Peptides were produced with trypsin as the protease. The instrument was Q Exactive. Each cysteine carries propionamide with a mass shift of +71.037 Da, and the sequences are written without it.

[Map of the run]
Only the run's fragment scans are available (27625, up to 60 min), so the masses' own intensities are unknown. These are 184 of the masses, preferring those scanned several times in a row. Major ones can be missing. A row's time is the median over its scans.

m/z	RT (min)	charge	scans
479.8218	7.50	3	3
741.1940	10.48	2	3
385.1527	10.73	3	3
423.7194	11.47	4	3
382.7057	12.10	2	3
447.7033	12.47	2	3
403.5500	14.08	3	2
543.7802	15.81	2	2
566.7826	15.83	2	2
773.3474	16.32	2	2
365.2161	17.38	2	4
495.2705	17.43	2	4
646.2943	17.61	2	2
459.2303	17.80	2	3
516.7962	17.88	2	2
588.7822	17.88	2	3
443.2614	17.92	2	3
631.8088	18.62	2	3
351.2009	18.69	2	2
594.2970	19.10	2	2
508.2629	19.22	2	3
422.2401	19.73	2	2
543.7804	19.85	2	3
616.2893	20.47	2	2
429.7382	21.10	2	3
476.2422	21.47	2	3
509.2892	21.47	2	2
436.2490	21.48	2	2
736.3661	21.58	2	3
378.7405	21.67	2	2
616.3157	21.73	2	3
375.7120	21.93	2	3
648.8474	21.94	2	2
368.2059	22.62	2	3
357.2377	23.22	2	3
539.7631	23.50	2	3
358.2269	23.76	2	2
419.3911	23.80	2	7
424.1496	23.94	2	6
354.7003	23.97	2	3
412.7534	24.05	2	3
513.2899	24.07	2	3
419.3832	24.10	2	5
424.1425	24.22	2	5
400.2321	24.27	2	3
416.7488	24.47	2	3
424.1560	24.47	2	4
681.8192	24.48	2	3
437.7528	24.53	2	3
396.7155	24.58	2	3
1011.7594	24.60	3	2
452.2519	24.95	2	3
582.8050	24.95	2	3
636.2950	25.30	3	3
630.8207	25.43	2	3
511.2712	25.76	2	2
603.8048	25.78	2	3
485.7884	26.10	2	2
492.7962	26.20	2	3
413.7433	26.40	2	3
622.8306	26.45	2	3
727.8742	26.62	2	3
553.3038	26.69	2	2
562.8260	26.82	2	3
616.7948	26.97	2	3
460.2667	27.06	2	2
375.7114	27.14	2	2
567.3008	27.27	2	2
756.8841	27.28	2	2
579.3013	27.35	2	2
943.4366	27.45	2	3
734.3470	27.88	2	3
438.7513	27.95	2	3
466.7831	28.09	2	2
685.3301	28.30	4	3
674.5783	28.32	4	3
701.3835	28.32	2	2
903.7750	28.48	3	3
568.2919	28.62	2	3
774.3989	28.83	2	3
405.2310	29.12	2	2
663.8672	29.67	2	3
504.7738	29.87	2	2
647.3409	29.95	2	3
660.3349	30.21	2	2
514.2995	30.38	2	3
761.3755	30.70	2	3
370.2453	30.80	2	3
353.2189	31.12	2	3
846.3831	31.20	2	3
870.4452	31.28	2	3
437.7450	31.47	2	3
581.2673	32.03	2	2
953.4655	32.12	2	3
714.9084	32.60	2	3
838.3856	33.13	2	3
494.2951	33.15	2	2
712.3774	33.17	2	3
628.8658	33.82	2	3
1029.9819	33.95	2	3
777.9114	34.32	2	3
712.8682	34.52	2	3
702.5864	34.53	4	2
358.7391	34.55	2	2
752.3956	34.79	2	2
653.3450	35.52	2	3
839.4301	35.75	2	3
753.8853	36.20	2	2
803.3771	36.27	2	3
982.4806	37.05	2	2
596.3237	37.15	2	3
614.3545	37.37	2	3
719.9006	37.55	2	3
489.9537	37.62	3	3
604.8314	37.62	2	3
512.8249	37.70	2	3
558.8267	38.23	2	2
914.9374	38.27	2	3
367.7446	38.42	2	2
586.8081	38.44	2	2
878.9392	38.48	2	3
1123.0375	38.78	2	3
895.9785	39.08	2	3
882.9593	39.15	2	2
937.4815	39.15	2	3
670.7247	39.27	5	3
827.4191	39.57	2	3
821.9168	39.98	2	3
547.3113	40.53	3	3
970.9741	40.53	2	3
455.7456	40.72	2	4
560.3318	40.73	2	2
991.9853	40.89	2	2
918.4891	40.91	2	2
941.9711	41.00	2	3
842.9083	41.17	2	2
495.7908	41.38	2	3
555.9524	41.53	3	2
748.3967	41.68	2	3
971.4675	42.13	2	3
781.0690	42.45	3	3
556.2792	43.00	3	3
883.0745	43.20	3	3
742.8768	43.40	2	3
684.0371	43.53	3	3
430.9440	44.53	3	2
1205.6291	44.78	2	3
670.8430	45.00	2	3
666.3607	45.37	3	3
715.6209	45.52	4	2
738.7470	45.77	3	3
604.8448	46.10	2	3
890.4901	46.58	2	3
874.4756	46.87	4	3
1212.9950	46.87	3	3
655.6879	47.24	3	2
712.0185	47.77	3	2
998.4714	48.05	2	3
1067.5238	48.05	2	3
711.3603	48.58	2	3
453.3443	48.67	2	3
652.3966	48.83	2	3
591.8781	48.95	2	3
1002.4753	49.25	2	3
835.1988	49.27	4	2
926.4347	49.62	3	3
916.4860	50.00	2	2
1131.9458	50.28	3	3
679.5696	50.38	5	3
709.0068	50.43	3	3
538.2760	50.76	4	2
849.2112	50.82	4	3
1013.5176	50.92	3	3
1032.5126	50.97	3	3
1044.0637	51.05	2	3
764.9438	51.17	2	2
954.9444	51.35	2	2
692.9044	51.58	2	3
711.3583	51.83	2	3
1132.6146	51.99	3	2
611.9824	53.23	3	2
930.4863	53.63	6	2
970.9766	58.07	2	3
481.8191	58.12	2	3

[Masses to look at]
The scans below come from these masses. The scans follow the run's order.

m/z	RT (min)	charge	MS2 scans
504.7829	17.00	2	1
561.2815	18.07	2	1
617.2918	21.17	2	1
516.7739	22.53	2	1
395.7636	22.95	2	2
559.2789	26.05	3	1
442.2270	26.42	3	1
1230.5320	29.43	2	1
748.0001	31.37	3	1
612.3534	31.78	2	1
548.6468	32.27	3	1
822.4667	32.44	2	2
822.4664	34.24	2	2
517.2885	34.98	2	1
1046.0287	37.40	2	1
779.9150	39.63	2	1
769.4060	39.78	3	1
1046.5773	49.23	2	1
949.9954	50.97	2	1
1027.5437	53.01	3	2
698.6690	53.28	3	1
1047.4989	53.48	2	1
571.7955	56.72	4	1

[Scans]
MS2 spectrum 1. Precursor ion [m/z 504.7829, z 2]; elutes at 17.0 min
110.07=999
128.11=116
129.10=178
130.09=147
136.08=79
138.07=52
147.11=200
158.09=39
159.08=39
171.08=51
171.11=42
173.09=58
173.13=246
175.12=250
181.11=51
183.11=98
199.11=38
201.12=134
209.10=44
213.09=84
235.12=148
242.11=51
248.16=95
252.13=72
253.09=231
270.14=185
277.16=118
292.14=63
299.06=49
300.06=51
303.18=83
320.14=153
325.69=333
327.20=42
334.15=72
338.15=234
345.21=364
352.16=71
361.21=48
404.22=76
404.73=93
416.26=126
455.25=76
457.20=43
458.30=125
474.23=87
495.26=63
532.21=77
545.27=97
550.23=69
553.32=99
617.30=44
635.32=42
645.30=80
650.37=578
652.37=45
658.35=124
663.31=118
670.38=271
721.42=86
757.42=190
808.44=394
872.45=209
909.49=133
Candidate peptides:
#1 VTSAPHLGAR (confident)
What each peak is:
110.07,imm. H
158.09,y1-NH3
159.08,int SA
171.11,int LG
173.13,a2
175.12,y1
183.11,b2-H2O
201.12,b2
235.12,int PH
270.14,b3-H2O
277.16,y5++
303.18,y3
325.69,y6++
361.21,y7++
404.73,y8++
416.26,y4
455.25,y9++
553.32,y5
650.37,y6
721.42,y7
808.44,y8
909.49,y9

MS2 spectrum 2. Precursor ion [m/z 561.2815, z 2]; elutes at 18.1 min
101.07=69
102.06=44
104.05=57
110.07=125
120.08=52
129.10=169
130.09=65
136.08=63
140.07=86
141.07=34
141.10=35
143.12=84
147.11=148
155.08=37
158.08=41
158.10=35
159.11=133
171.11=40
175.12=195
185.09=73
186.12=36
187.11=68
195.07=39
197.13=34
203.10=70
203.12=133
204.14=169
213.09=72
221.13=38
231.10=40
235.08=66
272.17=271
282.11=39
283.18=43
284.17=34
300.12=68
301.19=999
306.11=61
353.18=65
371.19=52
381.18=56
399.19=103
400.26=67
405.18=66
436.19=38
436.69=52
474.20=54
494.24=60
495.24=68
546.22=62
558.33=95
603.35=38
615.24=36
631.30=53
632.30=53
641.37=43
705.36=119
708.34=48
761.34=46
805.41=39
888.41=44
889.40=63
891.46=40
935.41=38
Candidate peptides:
#1 ETSVM(ox)SAVPGK (confident)
What each peak is:
102.06,a1
104.05,imm. M
129.10,y1-H2O
130.09,y1-NH3
143.12,int AV-CO
147.11,y1
155.08,int PG
171.11,int AV
186.12,y2-H2O
187.11,y2-NH3
197.13,int VP
203.10,a2
204.14,y2
213.09,b2-H2O
231.10,b2
235.08,int M(ox)S
283.18,y3-H2O
300.12,b3-H2O
301.19,y3
306.11,int M(ox)SA
353.18,y7++
399.19,b4-H2O
400.26,y4
405.18,int VM(ox)SA
546.22,b5-H2O
558.33,y6
641.37,y7-CH4SO
705.36,y7
891.46,y9

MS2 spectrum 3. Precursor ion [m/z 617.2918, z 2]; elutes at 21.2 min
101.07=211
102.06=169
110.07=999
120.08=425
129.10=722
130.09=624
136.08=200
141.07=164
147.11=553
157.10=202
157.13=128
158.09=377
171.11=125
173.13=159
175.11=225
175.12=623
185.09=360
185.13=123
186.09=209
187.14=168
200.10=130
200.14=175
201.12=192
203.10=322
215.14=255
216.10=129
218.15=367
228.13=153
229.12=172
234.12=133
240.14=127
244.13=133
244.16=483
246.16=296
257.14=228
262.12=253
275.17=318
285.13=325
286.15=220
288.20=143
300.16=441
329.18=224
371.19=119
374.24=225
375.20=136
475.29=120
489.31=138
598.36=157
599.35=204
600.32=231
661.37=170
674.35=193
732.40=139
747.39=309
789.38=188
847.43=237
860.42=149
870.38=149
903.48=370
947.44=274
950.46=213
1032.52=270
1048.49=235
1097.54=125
Candidate peptides:
#1 NATSADALEDAR (confident)
What each peak is:
102.06,imm. E
158.09,a2
175.12,y1
186.09,b2
246.16,y2
674.35,y6
789.38,y7
860.42,y8
947.44,y9
1048.49,y10
Likely interfering peptide: TTEGVEETLQK, charge 2, m/z 617.81; its peaks: y1 147.11, b2 203.10, y2 275.17, y4 489.31, y6 747.39, y8 903.48, y9 1032.52

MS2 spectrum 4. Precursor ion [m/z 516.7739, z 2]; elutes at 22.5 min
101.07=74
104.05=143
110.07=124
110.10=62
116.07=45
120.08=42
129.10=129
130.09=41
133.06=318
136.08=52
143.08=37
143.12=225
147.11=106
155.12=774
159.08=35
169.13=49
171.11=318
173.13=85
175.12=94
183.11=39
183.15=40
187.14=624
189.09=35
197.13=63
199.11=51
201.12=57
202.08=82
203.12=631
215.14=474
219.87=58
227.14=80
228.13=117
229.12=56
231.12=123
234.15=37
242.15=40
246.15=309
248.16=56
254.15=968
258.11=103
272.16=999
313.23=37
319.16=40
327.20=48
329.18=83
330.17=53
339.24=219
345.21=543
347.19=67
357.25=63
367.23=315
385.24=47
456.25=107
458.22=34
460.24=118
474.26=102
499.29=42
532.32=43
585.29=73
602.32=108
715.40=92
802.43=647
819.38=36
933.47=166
Candidate peptides:
#1 VMSLQEPTK (confident)
What each peak is:
101.07,imm. Q
104.05,imm. M
129.10,y1-H2O
130.09,y1-NH3
147.11,y1
203.12,a2
229.12,y4-NH3++
231.12,b2
248.16,y2
327.20,y3-H2O
329.18,int SLQ
345.21,y3
456.25,y4-H2O
458.22,int SLQE
474.26,y4
585.29,y5-NH3
602.32,y5
715.40,y6
802.43,y7
933.47,y8

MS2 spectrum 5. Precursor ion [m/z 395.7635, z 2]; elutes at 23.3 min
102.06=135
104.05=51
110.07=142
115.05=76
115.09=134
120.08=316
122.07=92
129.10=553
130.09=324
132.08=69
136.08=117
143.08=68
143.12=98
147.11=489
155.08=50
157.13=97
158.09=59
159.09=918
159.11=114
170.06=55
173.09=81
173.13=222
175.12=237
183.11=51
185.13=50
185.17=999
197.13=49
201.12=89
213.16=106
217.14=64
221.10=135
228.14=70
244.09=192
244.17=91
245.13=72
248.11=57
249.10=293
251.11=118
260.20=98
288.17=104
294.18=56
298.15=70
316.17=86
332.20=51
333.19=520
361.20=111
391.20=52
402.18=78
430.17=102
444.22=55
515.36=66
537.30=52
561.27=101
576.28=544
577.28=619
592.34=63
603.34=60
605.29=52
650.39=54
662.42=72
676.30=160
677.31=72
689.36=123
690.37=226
Candidate peptides:
#1 KFLAALK (leaning)
#2 KIFAALK (doubtful)
The evidence is split between these peptides.
What each peak is for the leading candidate:
120.08,imm. F
129.10,y1-H2O
130.09,y1-NH3
147.11,y1
260.20,y2
515.36,y5
662.42,y6

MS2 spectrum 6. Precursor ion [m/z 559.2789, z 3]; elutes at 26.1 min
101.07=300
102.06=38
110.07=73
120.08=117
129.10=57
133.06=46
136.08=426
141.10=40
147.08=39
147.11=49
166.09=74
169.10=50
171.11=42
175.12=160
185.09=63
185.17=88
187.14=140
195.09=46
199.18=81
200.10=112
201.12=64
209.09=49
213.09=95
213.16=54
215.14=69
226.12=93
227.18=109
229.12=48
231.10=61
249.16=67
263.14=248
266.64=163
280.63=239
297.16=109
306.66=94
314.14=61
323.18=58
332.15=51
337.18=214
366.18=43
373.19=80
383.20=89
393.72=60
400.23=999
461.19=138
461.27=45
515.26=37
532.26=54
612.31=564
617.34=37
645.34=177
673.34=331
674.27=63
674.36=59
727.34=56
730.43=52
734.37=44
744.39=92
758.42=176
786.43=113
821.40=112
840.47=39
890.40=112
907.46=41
Candidate peptides:
#1 HGHEVLLYDPDPQR (confident)
What each peak is:
101.07,imm. Q
102.06,imm. E
110.07,imm. H
136.08,imm. Y
175.12,y1
185.09,int DP-CO
185.17,int VL-CO
195.09,b2
199.18,int LL-CO
201.12,int EV-CO
213.09,int DP
213.16,int VL
226.12,int PQ
227.18,int LL
229.12,int EV
231.10,b4++
280.63,b5++
306.66,y5++
314.14,b3-H2O
332.15,b3
337.18,b6++
366.18,int HEV
383.20,y3-NH3
393.72,b7++
400.23,y3
461.19,b4
515.26,y4
612.31,y5
673.34,b6
727.34,y6
786.43,b7
890.40,y7

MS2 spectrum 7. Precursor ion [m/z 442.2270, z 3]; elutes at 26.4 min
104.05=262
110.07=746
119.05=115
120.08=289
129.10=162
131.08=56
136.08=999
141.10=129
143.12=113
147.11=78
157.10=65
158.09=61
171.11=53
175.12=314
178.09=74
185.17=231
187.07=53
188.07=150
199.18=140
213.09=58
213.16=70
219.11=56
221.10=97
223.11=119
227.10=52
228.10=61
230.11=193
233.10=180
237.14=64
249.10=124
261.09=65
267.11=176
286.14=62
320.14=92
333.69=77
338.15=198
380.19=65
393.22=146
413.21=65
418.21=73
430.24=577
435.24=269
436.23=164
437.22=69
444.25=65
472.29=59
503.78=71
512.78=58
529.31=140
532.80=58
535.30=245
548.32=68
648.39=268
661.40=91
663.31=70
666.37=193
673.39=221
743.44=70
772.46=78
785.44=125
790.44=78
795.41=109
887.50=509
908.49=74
Candidate peptides:
#1 MEGVLEHVPSAR (confident)
What each peak is:
104.05,imm. M
110.07,imm. H
158.09,y1-NH3
175.12,y1
233.10,a2
261.09,b2
286.14,int EGV
333.69,y6++
380.19,int LEH
413.21,y4-NH3
430.24,y4
529.31,y5
532.80,y10++
666.37,y6
795.41,y7
908.49,y8

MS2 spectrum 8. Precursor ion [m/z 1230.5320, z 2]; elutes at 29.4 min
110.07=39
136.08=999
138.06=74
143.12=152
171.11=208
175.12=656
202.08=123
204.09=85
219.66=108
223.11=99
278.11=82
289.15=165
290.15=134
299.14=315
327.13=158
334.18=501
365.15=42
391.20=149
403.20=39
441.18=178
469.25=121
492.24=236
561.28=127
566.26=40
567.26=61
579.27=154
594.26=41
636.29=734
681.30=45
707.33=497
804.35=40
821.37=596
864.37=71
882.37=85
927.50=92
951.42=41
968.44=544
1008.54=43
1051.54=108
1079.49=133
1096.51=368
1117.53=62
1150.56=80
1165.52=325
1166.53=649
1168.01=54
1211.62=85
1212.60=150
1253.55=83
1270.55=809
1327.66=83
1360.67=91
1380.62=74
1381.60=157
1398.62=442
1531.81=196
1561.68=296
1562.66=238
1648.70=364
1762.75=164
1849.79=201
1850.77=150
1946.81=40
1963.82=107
Candidate peptides:
#1 AVYYNSNSYQCQFNAGSTTDR (confident)
What each peak is:
136.08,imm. Y
143.12,a2
171.11,b2
175.12,y1
202.08,int NS
278.11,int YN
290.15,y2
299.14,int YY-CO
327.13,int YY
334.18,b3
365.15,int YNS
391.20,y3
441.18,int YYN
492.24,y4
579.27,y5
594.26,b5-NH3
636.29,y6
707.33,y7
804.35,y8-NH3
821.37,y8
882.37,b8-NH3
951.42,y9-NH3
968.44,y9
1096.51,y10
1270.55,y11
1381.60,y12-NH3
1398.62,y12
1561.68,y13
1648.70,y14
1762.75,y15
1849.79,y16
1946.81,y17-NH3
1963.82,y17

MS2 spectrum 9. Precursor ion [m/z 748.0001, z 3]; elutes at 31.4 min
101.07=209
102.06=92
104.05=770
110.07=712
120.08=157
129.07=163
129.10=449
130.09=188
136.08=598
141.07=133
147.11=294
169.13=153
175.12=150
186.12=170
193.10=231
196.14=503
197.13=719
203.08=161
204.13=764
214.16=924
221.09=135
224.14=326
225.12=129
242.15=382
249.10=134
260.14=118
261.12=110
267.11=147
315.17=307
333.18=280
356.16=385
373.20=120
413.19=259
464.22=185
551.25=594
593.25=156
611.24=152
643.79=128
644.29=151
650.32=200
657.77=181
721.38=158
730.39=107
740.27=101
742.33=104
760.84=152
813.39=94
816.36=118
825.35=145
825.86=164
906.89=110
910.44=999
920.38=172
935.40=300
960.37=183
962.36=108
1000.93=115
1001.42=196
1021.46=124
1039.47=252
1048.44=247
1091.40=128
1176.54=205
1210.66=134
Candidate peptides:
#1 QLMGYETDQHEPYVSMEGK (confident)
What each peak is:
101.07,a1
102.06,imm. E
104.05,imm. M
110.07,imm. H
129.10,y1-H2O
130.09,y1-NH3
136.08,imm. Y
147.11,y1
186.12,y2-H2O
204.13,y2
214.16,a2
224.14,b2-H2O
225.12,b2-NH3
242.15,b2
249.10,int HE-H2O
261.12,int PY
267.11,int HE
315.17,y3-H2O
333.18,y3
356.16,b3-NH3
413.19,b4-NH3
464.22,y4
551.25,y5
593.25,b10-H2O++
643.79,y11-H2O++
644.29,y11-NH3++
650.32,y6
657.77,b11-H2O++
742.33,parent-NH3+++
760.84,y13++
813.39,y7
816.36,y14-H2O++
825.35,y14++
825.86,y14++ M+1
906.89,y15++
910.44,y8
920.38,b8-H2O
935.40,y16++
1000.93,y17++
1001.42,y17++ M+1
1039.47,y9
1048.44,b18++
1176.54,y10

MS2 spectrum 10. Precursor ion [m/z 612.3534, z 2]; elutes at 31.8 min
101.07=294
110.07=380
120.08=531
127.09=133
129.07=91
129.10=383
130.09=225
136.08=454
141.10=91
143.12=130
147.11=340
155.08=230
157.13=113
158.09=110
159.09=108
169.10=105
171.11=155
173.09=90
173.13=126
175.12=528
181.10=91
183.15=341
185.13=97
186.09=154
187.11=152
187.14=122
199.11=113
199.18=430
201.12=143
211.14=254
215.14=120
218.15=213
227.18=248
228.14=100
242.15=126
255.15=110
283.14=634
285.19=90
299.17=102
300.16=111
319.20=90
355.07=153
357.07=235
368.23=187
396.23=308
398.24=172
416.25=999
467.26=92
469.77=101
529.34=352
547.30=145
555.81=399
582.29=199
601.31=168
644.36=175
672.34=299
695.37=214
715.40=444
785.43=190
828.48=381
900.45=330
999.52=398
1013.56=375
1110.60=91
Candidate peptides:
#1 LPGQLADIPTAK (confident)
What each peak is:
101.07,imm. Q
129.10,y1-H2O
130.09,y1-NH3
147.11,y1
183.15,a2
201.12,y2-NH3
211.14,b2
218.15,y2
283.14,int PGQ
299.17,int GQL
300.16,int LAD
319.20,y3
368.23,a4
396.23,b4
398.24,y4-H2O
416.25,y4
467.26,int PGQLA
469.77,y9-H2O++
529.34,y5
555.81,y11++
582.29,int PGQLAD
644.36,y6
695.37,b7
715.40,y7
828.48,y8
1013.56,y10

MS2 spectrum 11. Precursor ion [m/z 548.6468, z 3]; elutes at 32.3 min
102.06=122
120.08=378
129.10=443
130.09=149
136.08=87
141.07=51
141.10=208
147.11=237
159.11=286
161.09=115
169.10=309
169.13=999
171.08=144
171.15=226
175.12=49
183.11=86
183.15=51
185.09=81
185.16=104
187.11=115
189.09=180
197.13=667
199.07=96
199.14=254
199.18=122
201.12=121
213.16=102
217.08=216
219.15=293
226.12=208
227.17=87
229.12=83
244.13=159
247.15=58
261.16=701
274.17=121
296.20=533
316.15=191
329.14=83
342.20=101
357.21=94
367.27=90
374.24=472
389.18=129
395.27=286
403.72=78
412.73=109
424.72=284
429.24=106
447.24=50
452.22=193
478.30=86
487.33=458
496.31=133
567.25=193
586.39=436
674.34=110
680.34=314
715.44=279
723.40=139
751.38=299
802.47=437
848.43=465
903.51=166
Candidate peptides:
#1 PVVVTSGTTSEVLLNK (confident)
What each peak is:
102.06,imm. E
129.10,y1-H2O
130.09,y1-NH3
147.11,y1
161.09,int TS-CO
169.13,a2
171.08,int TS-H2O
171.15,int VV-CO
183.11,int VT-H2O
185.16,int VL-CO
189.09,int TS
197.13,b2
199.07,int SE-H2O
199.14,int VV
199.18,int LL-CO
201.12,int VT
213.16,int VL
217.08,int SE
227.17,int LL
229.12,int EV
244.13,y2-NH3
261.16,y2
296.20,b3
316.15,int SEV
342.20,int EVL
357.21,y3-NH3
367.27,a4
374.24,y3
395.27,b4
429.24,int SEVL
478.30,b5-H2O
487.33,y4
496.31,b5
586.39,y5
715.44,y6
723.40,b8-H2O
802.47,y7
903.51,y8

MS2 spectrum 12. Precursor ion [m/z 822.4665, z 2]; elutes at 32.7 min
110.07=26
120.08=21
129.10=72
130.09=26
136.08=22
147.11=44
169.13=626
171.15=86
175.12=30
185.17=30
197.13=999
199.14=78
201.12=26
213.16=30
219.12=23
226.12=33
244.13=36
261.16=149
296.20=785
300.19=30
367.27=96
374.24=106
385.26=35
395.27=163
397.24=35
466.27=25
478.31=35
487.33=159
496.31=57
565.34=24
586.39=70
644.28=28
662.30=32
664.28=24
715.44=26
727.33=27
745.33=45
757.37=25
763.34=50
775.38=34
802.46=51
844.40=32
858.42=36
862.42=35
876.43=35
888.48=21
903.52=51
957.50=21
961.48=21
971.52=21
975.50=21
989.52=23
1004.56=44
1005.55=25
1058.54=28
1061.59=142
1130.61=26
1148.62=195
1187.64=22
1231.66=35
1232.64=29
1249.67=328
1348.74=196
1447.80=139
Same neutral mass as scan 11, in a different charge state and at about the same time. Recurring here: that scan's b5, y1, y2, y3, y4, y5, y7 and y8.
Candidate peptides:
#1 PVVVTSGTTSEVLLNK (confident)
What each peak is:
129.10,y1-H2O
130.09,y1-NH3
147.11,y1
169.13,a2
171.15,int VV-CO
185.17,int VL-CO
197.13,b2
199.14,int VV
201.12,int VT
213.16,int VL
244.13,y2-NH3
261.16,y2
296.20,b3
300.19,int VVT
367.27,a4
374.24,y3
395.27,b4
478.31,b5-H2O
487.33,y4
496.31,b5
565.34,b6-H2O
586.39,y5
802.46,y7
903.52,y8
1004.56,y9
1058.54,b11
1061.59,y10
1130.61,y11-H2O
1148.62,y11
1231.66,y12-H2O
1232.64,y12-NH3
1249.67,y12
1348.74,y13
1447.80,y14

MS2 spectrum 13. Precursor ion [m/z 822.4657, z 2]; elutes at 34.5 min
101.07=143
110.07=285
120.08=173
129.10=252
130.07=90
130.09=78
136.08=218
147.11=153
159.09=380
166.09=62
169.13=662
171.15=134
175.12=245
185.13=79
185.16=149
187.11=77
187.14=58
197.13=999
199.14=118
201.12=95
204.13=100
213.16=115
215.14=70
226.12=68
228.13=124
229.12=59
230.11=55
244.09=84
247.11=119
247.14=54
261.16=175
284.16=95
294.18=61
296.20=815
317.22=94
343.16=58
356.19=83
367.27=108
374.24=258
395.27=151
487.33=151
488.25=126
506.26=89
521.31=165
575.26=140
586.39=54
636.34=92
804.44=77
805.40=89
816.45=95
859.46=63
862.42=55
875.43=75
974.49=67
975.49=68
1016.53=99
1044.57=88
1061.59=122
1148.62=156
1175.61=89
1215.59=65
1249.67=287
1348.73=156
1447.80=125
The same precursor as scan 12, but 2 min later. Shared peaks include that scan's y3, y4, y5, y10, y11, y12, y13 and y14.
Candidate peptides:
#1 PVVVTSGTTSEVLLNK (confident)
What each peak is:
129.10,y1-H2O
130.09,y1-NH3
147.11,y1
169.13,a2
171.15,int VV-CO
185.16,int VL-CO
197.13,b2
199.14,int VV
201.12,int VT
213.16,int VL
228.13,int LN
229.12,int EV
261.16,y2
296.20,b3
367.27,a4
374.24,y3
395.27,b4
487.33,y4
586.39,y5
1061.59,y10
1148.62,y11
1249.67,y12
1348.73,y13
1447.80,y14

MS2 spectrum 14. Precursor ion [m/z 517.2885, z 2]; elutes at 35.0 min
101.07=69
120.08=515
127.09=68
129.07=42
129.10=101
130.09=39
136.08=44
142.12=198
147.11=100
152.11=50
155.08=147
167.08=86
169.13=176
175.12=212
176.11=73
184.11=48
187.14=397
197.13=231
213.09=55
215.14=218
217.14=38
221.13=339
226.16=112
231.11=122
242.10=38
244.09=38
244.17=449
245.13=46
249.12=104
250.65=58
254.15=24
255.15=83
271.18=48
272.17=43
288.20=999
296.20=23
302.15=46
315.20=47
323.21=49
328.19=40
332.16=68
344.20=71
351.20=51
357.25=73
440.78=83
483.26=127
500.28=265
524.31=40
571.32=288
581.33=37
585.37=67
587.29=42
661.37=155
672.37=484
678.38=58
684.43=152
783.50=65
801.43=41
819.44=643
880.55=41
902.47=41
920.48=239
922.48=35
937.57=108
Candidate peptides:
#1 ITFTAPDLR (confident)
What each peak is:
120.08,imm. F
175.12,y1
187.14,a2
197.13,b2-H2O
213.09,int PD
215.14,b2
221.13,int TF-CO
231.11,int TF-H2O
249.12,int TF
250.65,y4++
271.18,y2-NH3
288.20,y2
344.20,b3-H2O
483.26,y4-NH3
500.28,y4
571.32,y5
672.37,y6
801.43,y7-H2O
819.44,y7
902.47,y8-H2O
920.48,y8

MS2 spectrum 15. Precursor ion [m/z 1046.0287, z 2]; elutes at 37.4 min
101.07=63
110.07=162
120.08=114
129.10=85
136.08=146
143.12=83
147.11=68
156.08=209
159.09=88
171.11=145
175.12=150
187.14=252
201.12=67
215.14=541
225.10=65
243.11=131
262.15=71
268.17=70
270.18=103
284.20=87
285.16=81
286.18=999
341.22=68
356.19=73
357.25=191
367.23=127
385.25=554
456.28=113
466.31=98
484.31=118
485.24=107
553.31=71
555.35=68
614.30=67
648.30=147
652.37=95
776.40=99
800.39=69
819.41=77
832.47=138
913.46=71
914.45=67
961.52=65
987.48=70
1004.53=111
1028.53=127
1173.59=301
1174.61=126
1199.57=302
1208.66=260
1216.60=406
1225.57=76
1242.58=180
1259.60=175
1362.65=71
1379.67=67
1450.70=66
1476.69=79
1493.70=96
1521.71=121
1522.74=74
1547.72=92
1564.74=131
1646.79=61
Candidate peptides: no peptide assigned

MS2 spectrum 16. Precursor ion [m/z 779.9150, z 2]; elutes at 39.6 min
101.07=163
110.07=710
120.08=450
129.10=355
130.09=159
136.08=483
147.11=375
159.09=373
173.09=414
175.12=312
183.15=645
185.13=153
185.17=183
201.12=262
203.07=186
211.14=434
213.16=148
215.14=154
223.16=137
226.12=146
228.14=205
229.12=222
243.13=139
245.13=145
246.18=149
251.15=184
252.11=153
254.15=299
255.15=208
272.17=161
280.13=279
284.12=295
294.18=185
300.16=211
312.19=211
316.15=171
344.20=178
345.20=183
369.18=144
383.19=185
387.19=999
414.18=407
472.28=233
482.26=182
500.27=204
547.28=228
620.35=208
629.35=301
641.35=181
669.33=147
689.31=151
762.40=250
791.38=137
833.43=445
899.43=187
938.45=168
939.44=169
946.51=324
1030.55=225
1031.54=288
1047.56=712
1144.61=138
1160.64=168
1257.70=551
Candidate peptides:
#1 DSVPLTLSEEEIVK (confident)
What each peak is:
129.10,y1-H2O
130.09,y1-NH3
147.11,y1
203.07,b2
246.18,y2
284.12,b3-H2O
294.18,int PLT-H2O
312.19,int PLT
629.35,y11++
641.35,int PLTLSE
833.43,y7
946.51,y8
1047.56,y9
1160.64,y10
1257.70,y11

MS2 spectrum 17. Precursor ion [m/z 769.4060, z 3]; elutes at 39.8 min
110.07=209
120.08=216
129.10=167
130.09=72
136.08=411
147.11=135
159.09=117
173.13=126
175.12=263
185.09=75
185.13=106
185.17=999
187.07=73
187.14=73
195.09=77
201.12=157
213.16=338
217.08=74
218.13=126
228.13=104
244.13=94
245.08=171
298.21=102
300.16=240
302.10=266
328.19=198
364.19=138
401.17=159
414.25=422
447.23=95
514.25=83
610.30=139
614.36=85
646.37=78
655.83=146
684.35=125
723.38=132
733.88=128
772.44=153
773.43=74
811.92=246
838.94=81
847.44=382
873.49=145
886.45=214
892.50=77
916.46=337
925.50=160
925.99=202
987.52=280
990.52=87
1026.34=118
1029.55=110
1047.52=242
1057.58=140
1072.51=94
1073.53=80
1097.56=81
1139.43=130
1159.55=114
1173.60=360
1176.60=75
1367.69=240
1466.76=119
Candidate peptides:
#1 LVDEGVAGVVGHWNTGTSIPAAR (confident)
What each peak is:
110.07,imm. H
159.09,imm. W
175.12,y1
185.17,a2
187.07,int EG
195.09,int GH
213.16,b2
217.08,int DE-CO
228.13,int GVA
245.08,int DE
302.10,int DEG
328.19,b3
401.17,int VDEG
414.25,y4
514.25,b5
614.36,y6
655.83,y12++
684.35,b7
733.88,y14++
772.44,y8
811.92,y16++
838.94,y17-NH3++
847.44,y17++
873.49,y9
925.50,y19++
925.99,y19++ M+1
987.52,y10
1047.52,y21++
1173.60,y11
1367.69,y13
1466.76,y14
Likely interfering peptide: SIYFIGANLNSGQR, charge 2, m/z 770.40; its peaks: b2 201.12, b3 364.19, y4 447.23, y9 916.46, y10 1029.55

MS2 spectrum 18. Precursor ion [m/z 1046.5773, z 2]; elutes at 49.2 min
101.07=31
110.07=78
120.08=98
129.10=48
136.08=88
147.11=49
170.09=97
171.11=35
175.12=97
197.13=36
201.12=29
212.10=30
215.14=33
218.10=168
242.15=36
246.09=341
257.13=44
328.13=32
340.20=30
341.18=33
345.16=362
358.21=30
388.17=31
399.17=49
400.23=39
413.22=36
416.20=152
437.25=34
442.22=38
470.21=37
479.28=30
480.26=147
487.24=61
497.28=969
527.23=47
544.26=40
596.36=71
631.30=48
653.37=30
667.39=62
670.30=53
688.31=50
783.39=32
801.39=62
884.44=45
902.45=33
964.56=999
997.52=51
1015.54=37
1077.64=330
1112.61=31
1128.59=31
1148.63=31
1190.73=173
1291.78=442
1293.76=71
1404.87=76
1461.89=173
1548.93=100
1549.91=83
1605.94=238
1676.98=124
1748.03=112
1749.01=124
Candidate peptides:
#1 NMVAAGSGITLLPSLAVPPQR (fairly confident)
What each peak is:
101.07,imm. Q
171.11,int VA
175.12,y1
197.13,int VP
201.12,int SL
215.14,int IT
218.10,a2
242.15,int VAA
246.09,b2
328.13,b3-NH3
345.16,b3
399.17,b4-NH3
400.23,y3
416.20,b4
470.21,b5-NH3
479.28,y4-H2O
480.26,y4-NH3
487.24,b5
497.28,y4
527.23,b6-NH3
544.26,b6
596.36,y5
631.30,b7
667.39,y6
670.30,b8-H2O
688.31,b8
783.39,b9-H2O
801.39,b9
884.44,b10-H2O
902.45,b10
964.56,y9
997.52,b11-H2O
1015.54,b11
1077.64,y10
1190.73,y11
1291.78,y12
1404.87,y13
1461.89,y14
1548.93,y15
1605.94,y16
1676.98,y17
1748.03,y18

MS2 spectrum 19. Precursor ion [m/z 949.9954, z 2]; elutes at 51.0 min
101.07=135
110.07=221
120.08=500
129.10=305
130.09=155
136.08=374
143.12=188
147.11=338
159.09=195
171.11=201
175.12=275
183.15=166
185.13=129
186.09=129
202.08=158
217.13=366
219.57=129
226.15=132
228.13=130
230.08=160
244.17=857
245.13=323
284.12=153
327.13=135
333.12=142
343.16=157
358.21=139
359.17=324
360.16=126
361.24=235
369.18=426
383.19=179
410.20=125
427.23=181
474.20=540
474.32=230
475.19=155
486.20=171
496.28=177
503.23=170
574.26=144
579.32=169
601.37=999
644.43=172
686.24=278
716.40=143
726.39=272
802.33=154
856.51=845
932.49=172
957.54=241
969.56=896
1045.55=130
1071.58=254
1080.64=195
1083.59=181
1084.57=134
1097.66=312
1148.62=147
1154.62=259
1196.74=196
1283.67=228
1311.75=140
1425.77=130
Candidate peptides:
#1 GGDPFNDVQLPDAVITLK (confident)
What each peak is:
101.07,imm. Q
120.08,imm. F
129.10,y1-H2O
130.09,y1-NH3
147.11,y1
202.08,a3
230.08,b3
284.12,int PDA
327.13,b4
343.16,int DVQ
359.17,int PFN
360.16,int DPF
361.24,y3
383.19,int PDAV
474.20,b5
474.32,y4
644.43,y6
686.24,b7-NH3
802.33,b8
856.51,y8
1080.64,y10-NH3
1097.66,y10
1196.74,y11
1311.75,y12
1425.77,y13

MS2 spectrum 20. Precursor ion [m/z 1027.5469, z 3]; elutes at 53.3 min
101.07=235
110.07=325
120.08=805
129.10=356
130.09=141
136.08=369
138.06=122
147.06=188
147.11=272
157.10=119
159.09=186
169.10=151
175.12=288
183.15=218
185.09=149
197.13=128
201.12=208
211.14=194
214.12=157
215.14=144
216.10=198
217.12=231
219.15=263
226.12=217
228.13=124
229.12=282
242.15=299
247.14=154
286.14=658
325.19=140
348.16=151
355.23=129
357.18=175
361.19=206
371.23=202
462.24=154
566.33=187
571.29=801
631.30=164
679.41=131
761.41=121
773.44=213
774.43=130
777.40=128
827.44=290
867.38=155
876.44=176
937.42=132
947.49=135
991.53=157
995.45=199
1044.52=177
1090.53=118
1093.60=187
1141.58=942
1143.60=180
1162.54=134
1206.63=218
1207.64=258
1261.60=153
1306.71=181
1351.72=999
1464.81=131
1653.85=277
Candidate peptides:
#1 FVNTMSQEPQVIQLLPLPPADDEELKK as its M+1 isotope (confident)
What each peak is:
101.07,imm. Q
120.08,imm. F
129.10,y1-H2O
130.09,y1-NH3
147.11,y1
219.15,a2
247.14,b2
325.19,int PQV
355.23,int IQL
361.19,b3
462.24,b4
566.33,int PQVIQ
571.29,y10++
679.41,int PQVIQL
761.41,y6
876.44,y7
937.42,b8
947.49,y8
1044.52,y9
1141.58,y10
1162.54,b10
1261.60,b11
1351.72,y12
1464.81,y13

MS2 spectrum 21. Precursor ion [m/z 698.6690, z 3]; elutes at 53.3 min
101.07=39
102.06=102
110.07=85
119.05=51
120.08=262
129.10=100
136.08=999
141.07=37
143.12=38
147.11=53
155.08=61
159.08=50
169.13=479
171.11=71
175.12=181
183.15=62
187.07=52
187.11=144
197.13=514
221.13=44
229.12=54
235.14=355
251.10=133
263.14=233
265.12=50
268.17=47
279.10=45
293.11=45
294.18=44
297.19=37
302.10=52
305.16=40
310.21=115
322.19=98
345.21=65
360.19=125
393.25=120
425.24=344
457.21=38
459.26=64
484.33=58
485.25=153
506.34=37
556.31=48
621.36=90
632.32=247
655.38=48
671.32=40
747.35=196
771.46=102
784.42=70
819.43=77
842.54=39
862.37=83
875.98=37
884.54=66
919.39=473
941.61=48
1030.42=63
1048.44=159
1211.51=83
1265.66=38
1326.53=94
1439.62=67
Candidate peptides:
#1 VYPVPVIDYEGDDFYFR (confident)
What each peak is:
102.06,imm. E
120.08,imm. F
136.08,imm. Y
159.08,int EG-CO
169.13,int PV-CO
175.12,y1
187.07,int EG
197.13,int PV
229.12,int ID
235.14,a2
251.10,int DY-CO
263.14,b2
265.12,int YE-CO
279.10,int DY
293.11,int YE
294.18,int PVP
302.10,int EGD
305.16,y2-NH3
310.21,int PVI
322.19,y2
360.19,b3
393.25,int PVPV
425.24,int PVID
459.26,b4
485.25,y3
506.34,int PVPVI
556.31,b5
621.36,int PVPVID
632.32,y4
655.38,b6
747.35,y5
862.37,y6
919.39,y7
1030.42,y8-H2O
1048.44,y8
1211.51,y9
1326.53,y10
1439.62,y11
Likely interfering peptide: LGTALAMAVDHEIGMVPLVR, charge 3, m/z 698.38; its peaks: b2 171.11, y4 484.33, y7 771.46, y8 884.54, y11 1265.66

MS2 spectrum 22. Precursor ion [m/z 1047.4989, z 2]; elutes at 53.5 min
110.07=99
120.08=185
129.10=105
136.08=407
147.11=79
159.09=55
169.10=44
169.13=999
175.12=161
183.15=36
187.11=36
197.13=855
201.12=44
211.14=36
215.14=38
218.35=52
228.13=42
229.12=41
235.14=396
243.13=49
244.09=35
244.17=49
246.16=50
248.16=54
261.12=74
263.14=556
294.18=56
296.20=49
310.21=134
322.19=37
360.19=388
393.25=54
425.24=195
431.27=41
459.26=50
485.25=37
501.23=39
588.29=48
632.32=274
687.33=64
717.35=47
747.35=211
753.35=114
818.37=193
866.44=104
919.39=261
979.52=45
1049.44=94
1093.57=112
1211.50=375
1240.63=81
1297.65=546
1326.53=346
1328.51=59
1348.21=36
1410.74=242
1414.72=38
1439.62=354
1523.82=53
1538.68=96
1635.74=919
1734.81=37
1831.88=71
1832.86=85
The same neutral mass as scan 21, in a different charge state and at about the same time. The peaks in common include that scan's y2, y3, y4, y5, y7, y9, y10 and y11.
Candidate peptides:
#1 VYPVPVIDYEGDDFYFR (confident)
What each peak is:
120.08,imm. F
136.08,imm. Y
169.13,int PV-CO
175.12,y1
197.13,int PV
201.12,int ID-CO
229.12,int ID
235.14,a2
261.12,int YP
263.14,b2
294.18,int PVP
296.20,int VPV
310.21,int PVI
322.19,y2
360.19,b3
393.25,int PVPV
425.24,int PVID
431.27,a4
459.26,b4
485.25,y3
632.32,y4
717.35,int PVIDYE
747.35,y5
818.37,y13++
919.39,y7
1211.50,y9
1326.53,y10
1439.62,y11
1538.68,y12
1635.74,y13
1734.81,y14

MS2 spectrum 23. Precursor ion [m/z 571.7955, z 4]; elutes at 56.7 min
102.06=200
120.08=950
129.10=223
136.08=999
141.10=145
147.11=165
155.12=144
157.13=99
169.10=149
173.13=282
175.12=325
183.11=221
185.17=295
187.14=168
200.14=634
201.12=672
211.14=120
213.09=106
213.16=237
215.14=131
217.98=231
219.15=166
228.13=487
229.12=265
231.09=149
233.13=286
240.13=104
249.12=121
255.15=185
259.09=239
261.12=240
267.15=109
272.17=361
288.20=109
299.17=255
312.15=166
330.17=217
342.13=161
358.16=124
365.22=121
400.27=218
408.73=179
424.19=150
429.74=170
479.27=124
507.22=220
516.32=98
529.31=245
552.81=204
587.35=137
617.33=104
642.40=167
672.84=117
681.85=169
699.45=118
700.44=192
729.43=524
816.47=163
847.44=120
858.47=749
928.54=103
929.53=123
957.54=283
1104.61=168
Candidate peptides:
#1 NLAPYYTVEEFVESLEKPR (confident)
What each peak is:
102.06,imm. E
120.08,imm. F
136.08,imm. Y
141.10,int AP-CO
169.10,int AP
173.13,int TV-CO
175.12,y1
183.11,int TV-H2O
200.14,a2
201.12,int TV
228.13,b2
229.12,int VE
233.13,int PY-CO
255.15,y2-NH3
259.09,int EE
261.12,int PY
272.17,y2
299.17,b3
312.15,int TVE-H2O
330.17,int TVE
358.16,int VEE
365.22,y6++
400.27,y3
424.19,int PYY
429.74,y7++
479.27,y8++
529.31,y4
552.81,y9++
617.33,y10++
642.40,y5
672.84,y11-H2O++
681.85,y11++
729.43,y6
858.47,y7
957.54,y8
1104.61,y9

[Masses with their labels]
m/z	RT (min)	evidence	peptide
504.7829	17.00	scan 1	VTSAPHLGAR
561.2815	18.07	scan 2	ETSVM(ox)SAVPGK
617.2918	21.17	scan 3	NATSADALEDAR
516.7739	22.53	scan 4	VMSLQEPTK
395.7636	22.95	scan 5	KFLAALK (uncertain)
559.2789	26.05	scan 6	HGHEVLLYDPDPQR
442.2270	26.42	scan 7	MEGVLEHVPSAR
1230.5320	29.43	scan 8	AVYYNSNSYQCQFNAGSTTDR
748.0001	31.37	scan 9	QLMGYETDQHEPYVSMEGK
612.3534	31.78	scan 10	LPGQLADIPTAK
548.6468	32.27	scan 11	PVVVTSGTTSEVLLNK
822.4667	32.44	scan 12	PVVVTSGTTSEVLLNK
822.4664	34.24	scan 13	PVVVTSGTTSEVLLNK
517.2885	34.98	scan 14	ITFTAPDLR
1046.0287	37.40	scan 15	unknown
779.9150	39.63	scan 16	DSVPLTLSEEEIVK
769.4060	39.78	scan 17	LVDEGVAGVVGHWNTGTSIPAAR
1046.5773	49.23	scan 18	NMVAAGSGITLLPSLAVPPQR
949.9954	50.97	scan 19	GGDPFNDVQLPDAVITLK
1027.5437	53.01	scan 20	FVNTMSQEPQVIQLLPLPPADDEELKK as its M+1 isotope
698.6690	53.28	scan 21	VYPVPVIDYEGDDFYFR
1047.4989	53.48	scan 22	VYPVPVIDYEGDDFYFR
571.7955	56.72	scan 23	NLAPYYTVEEFVESLEKPR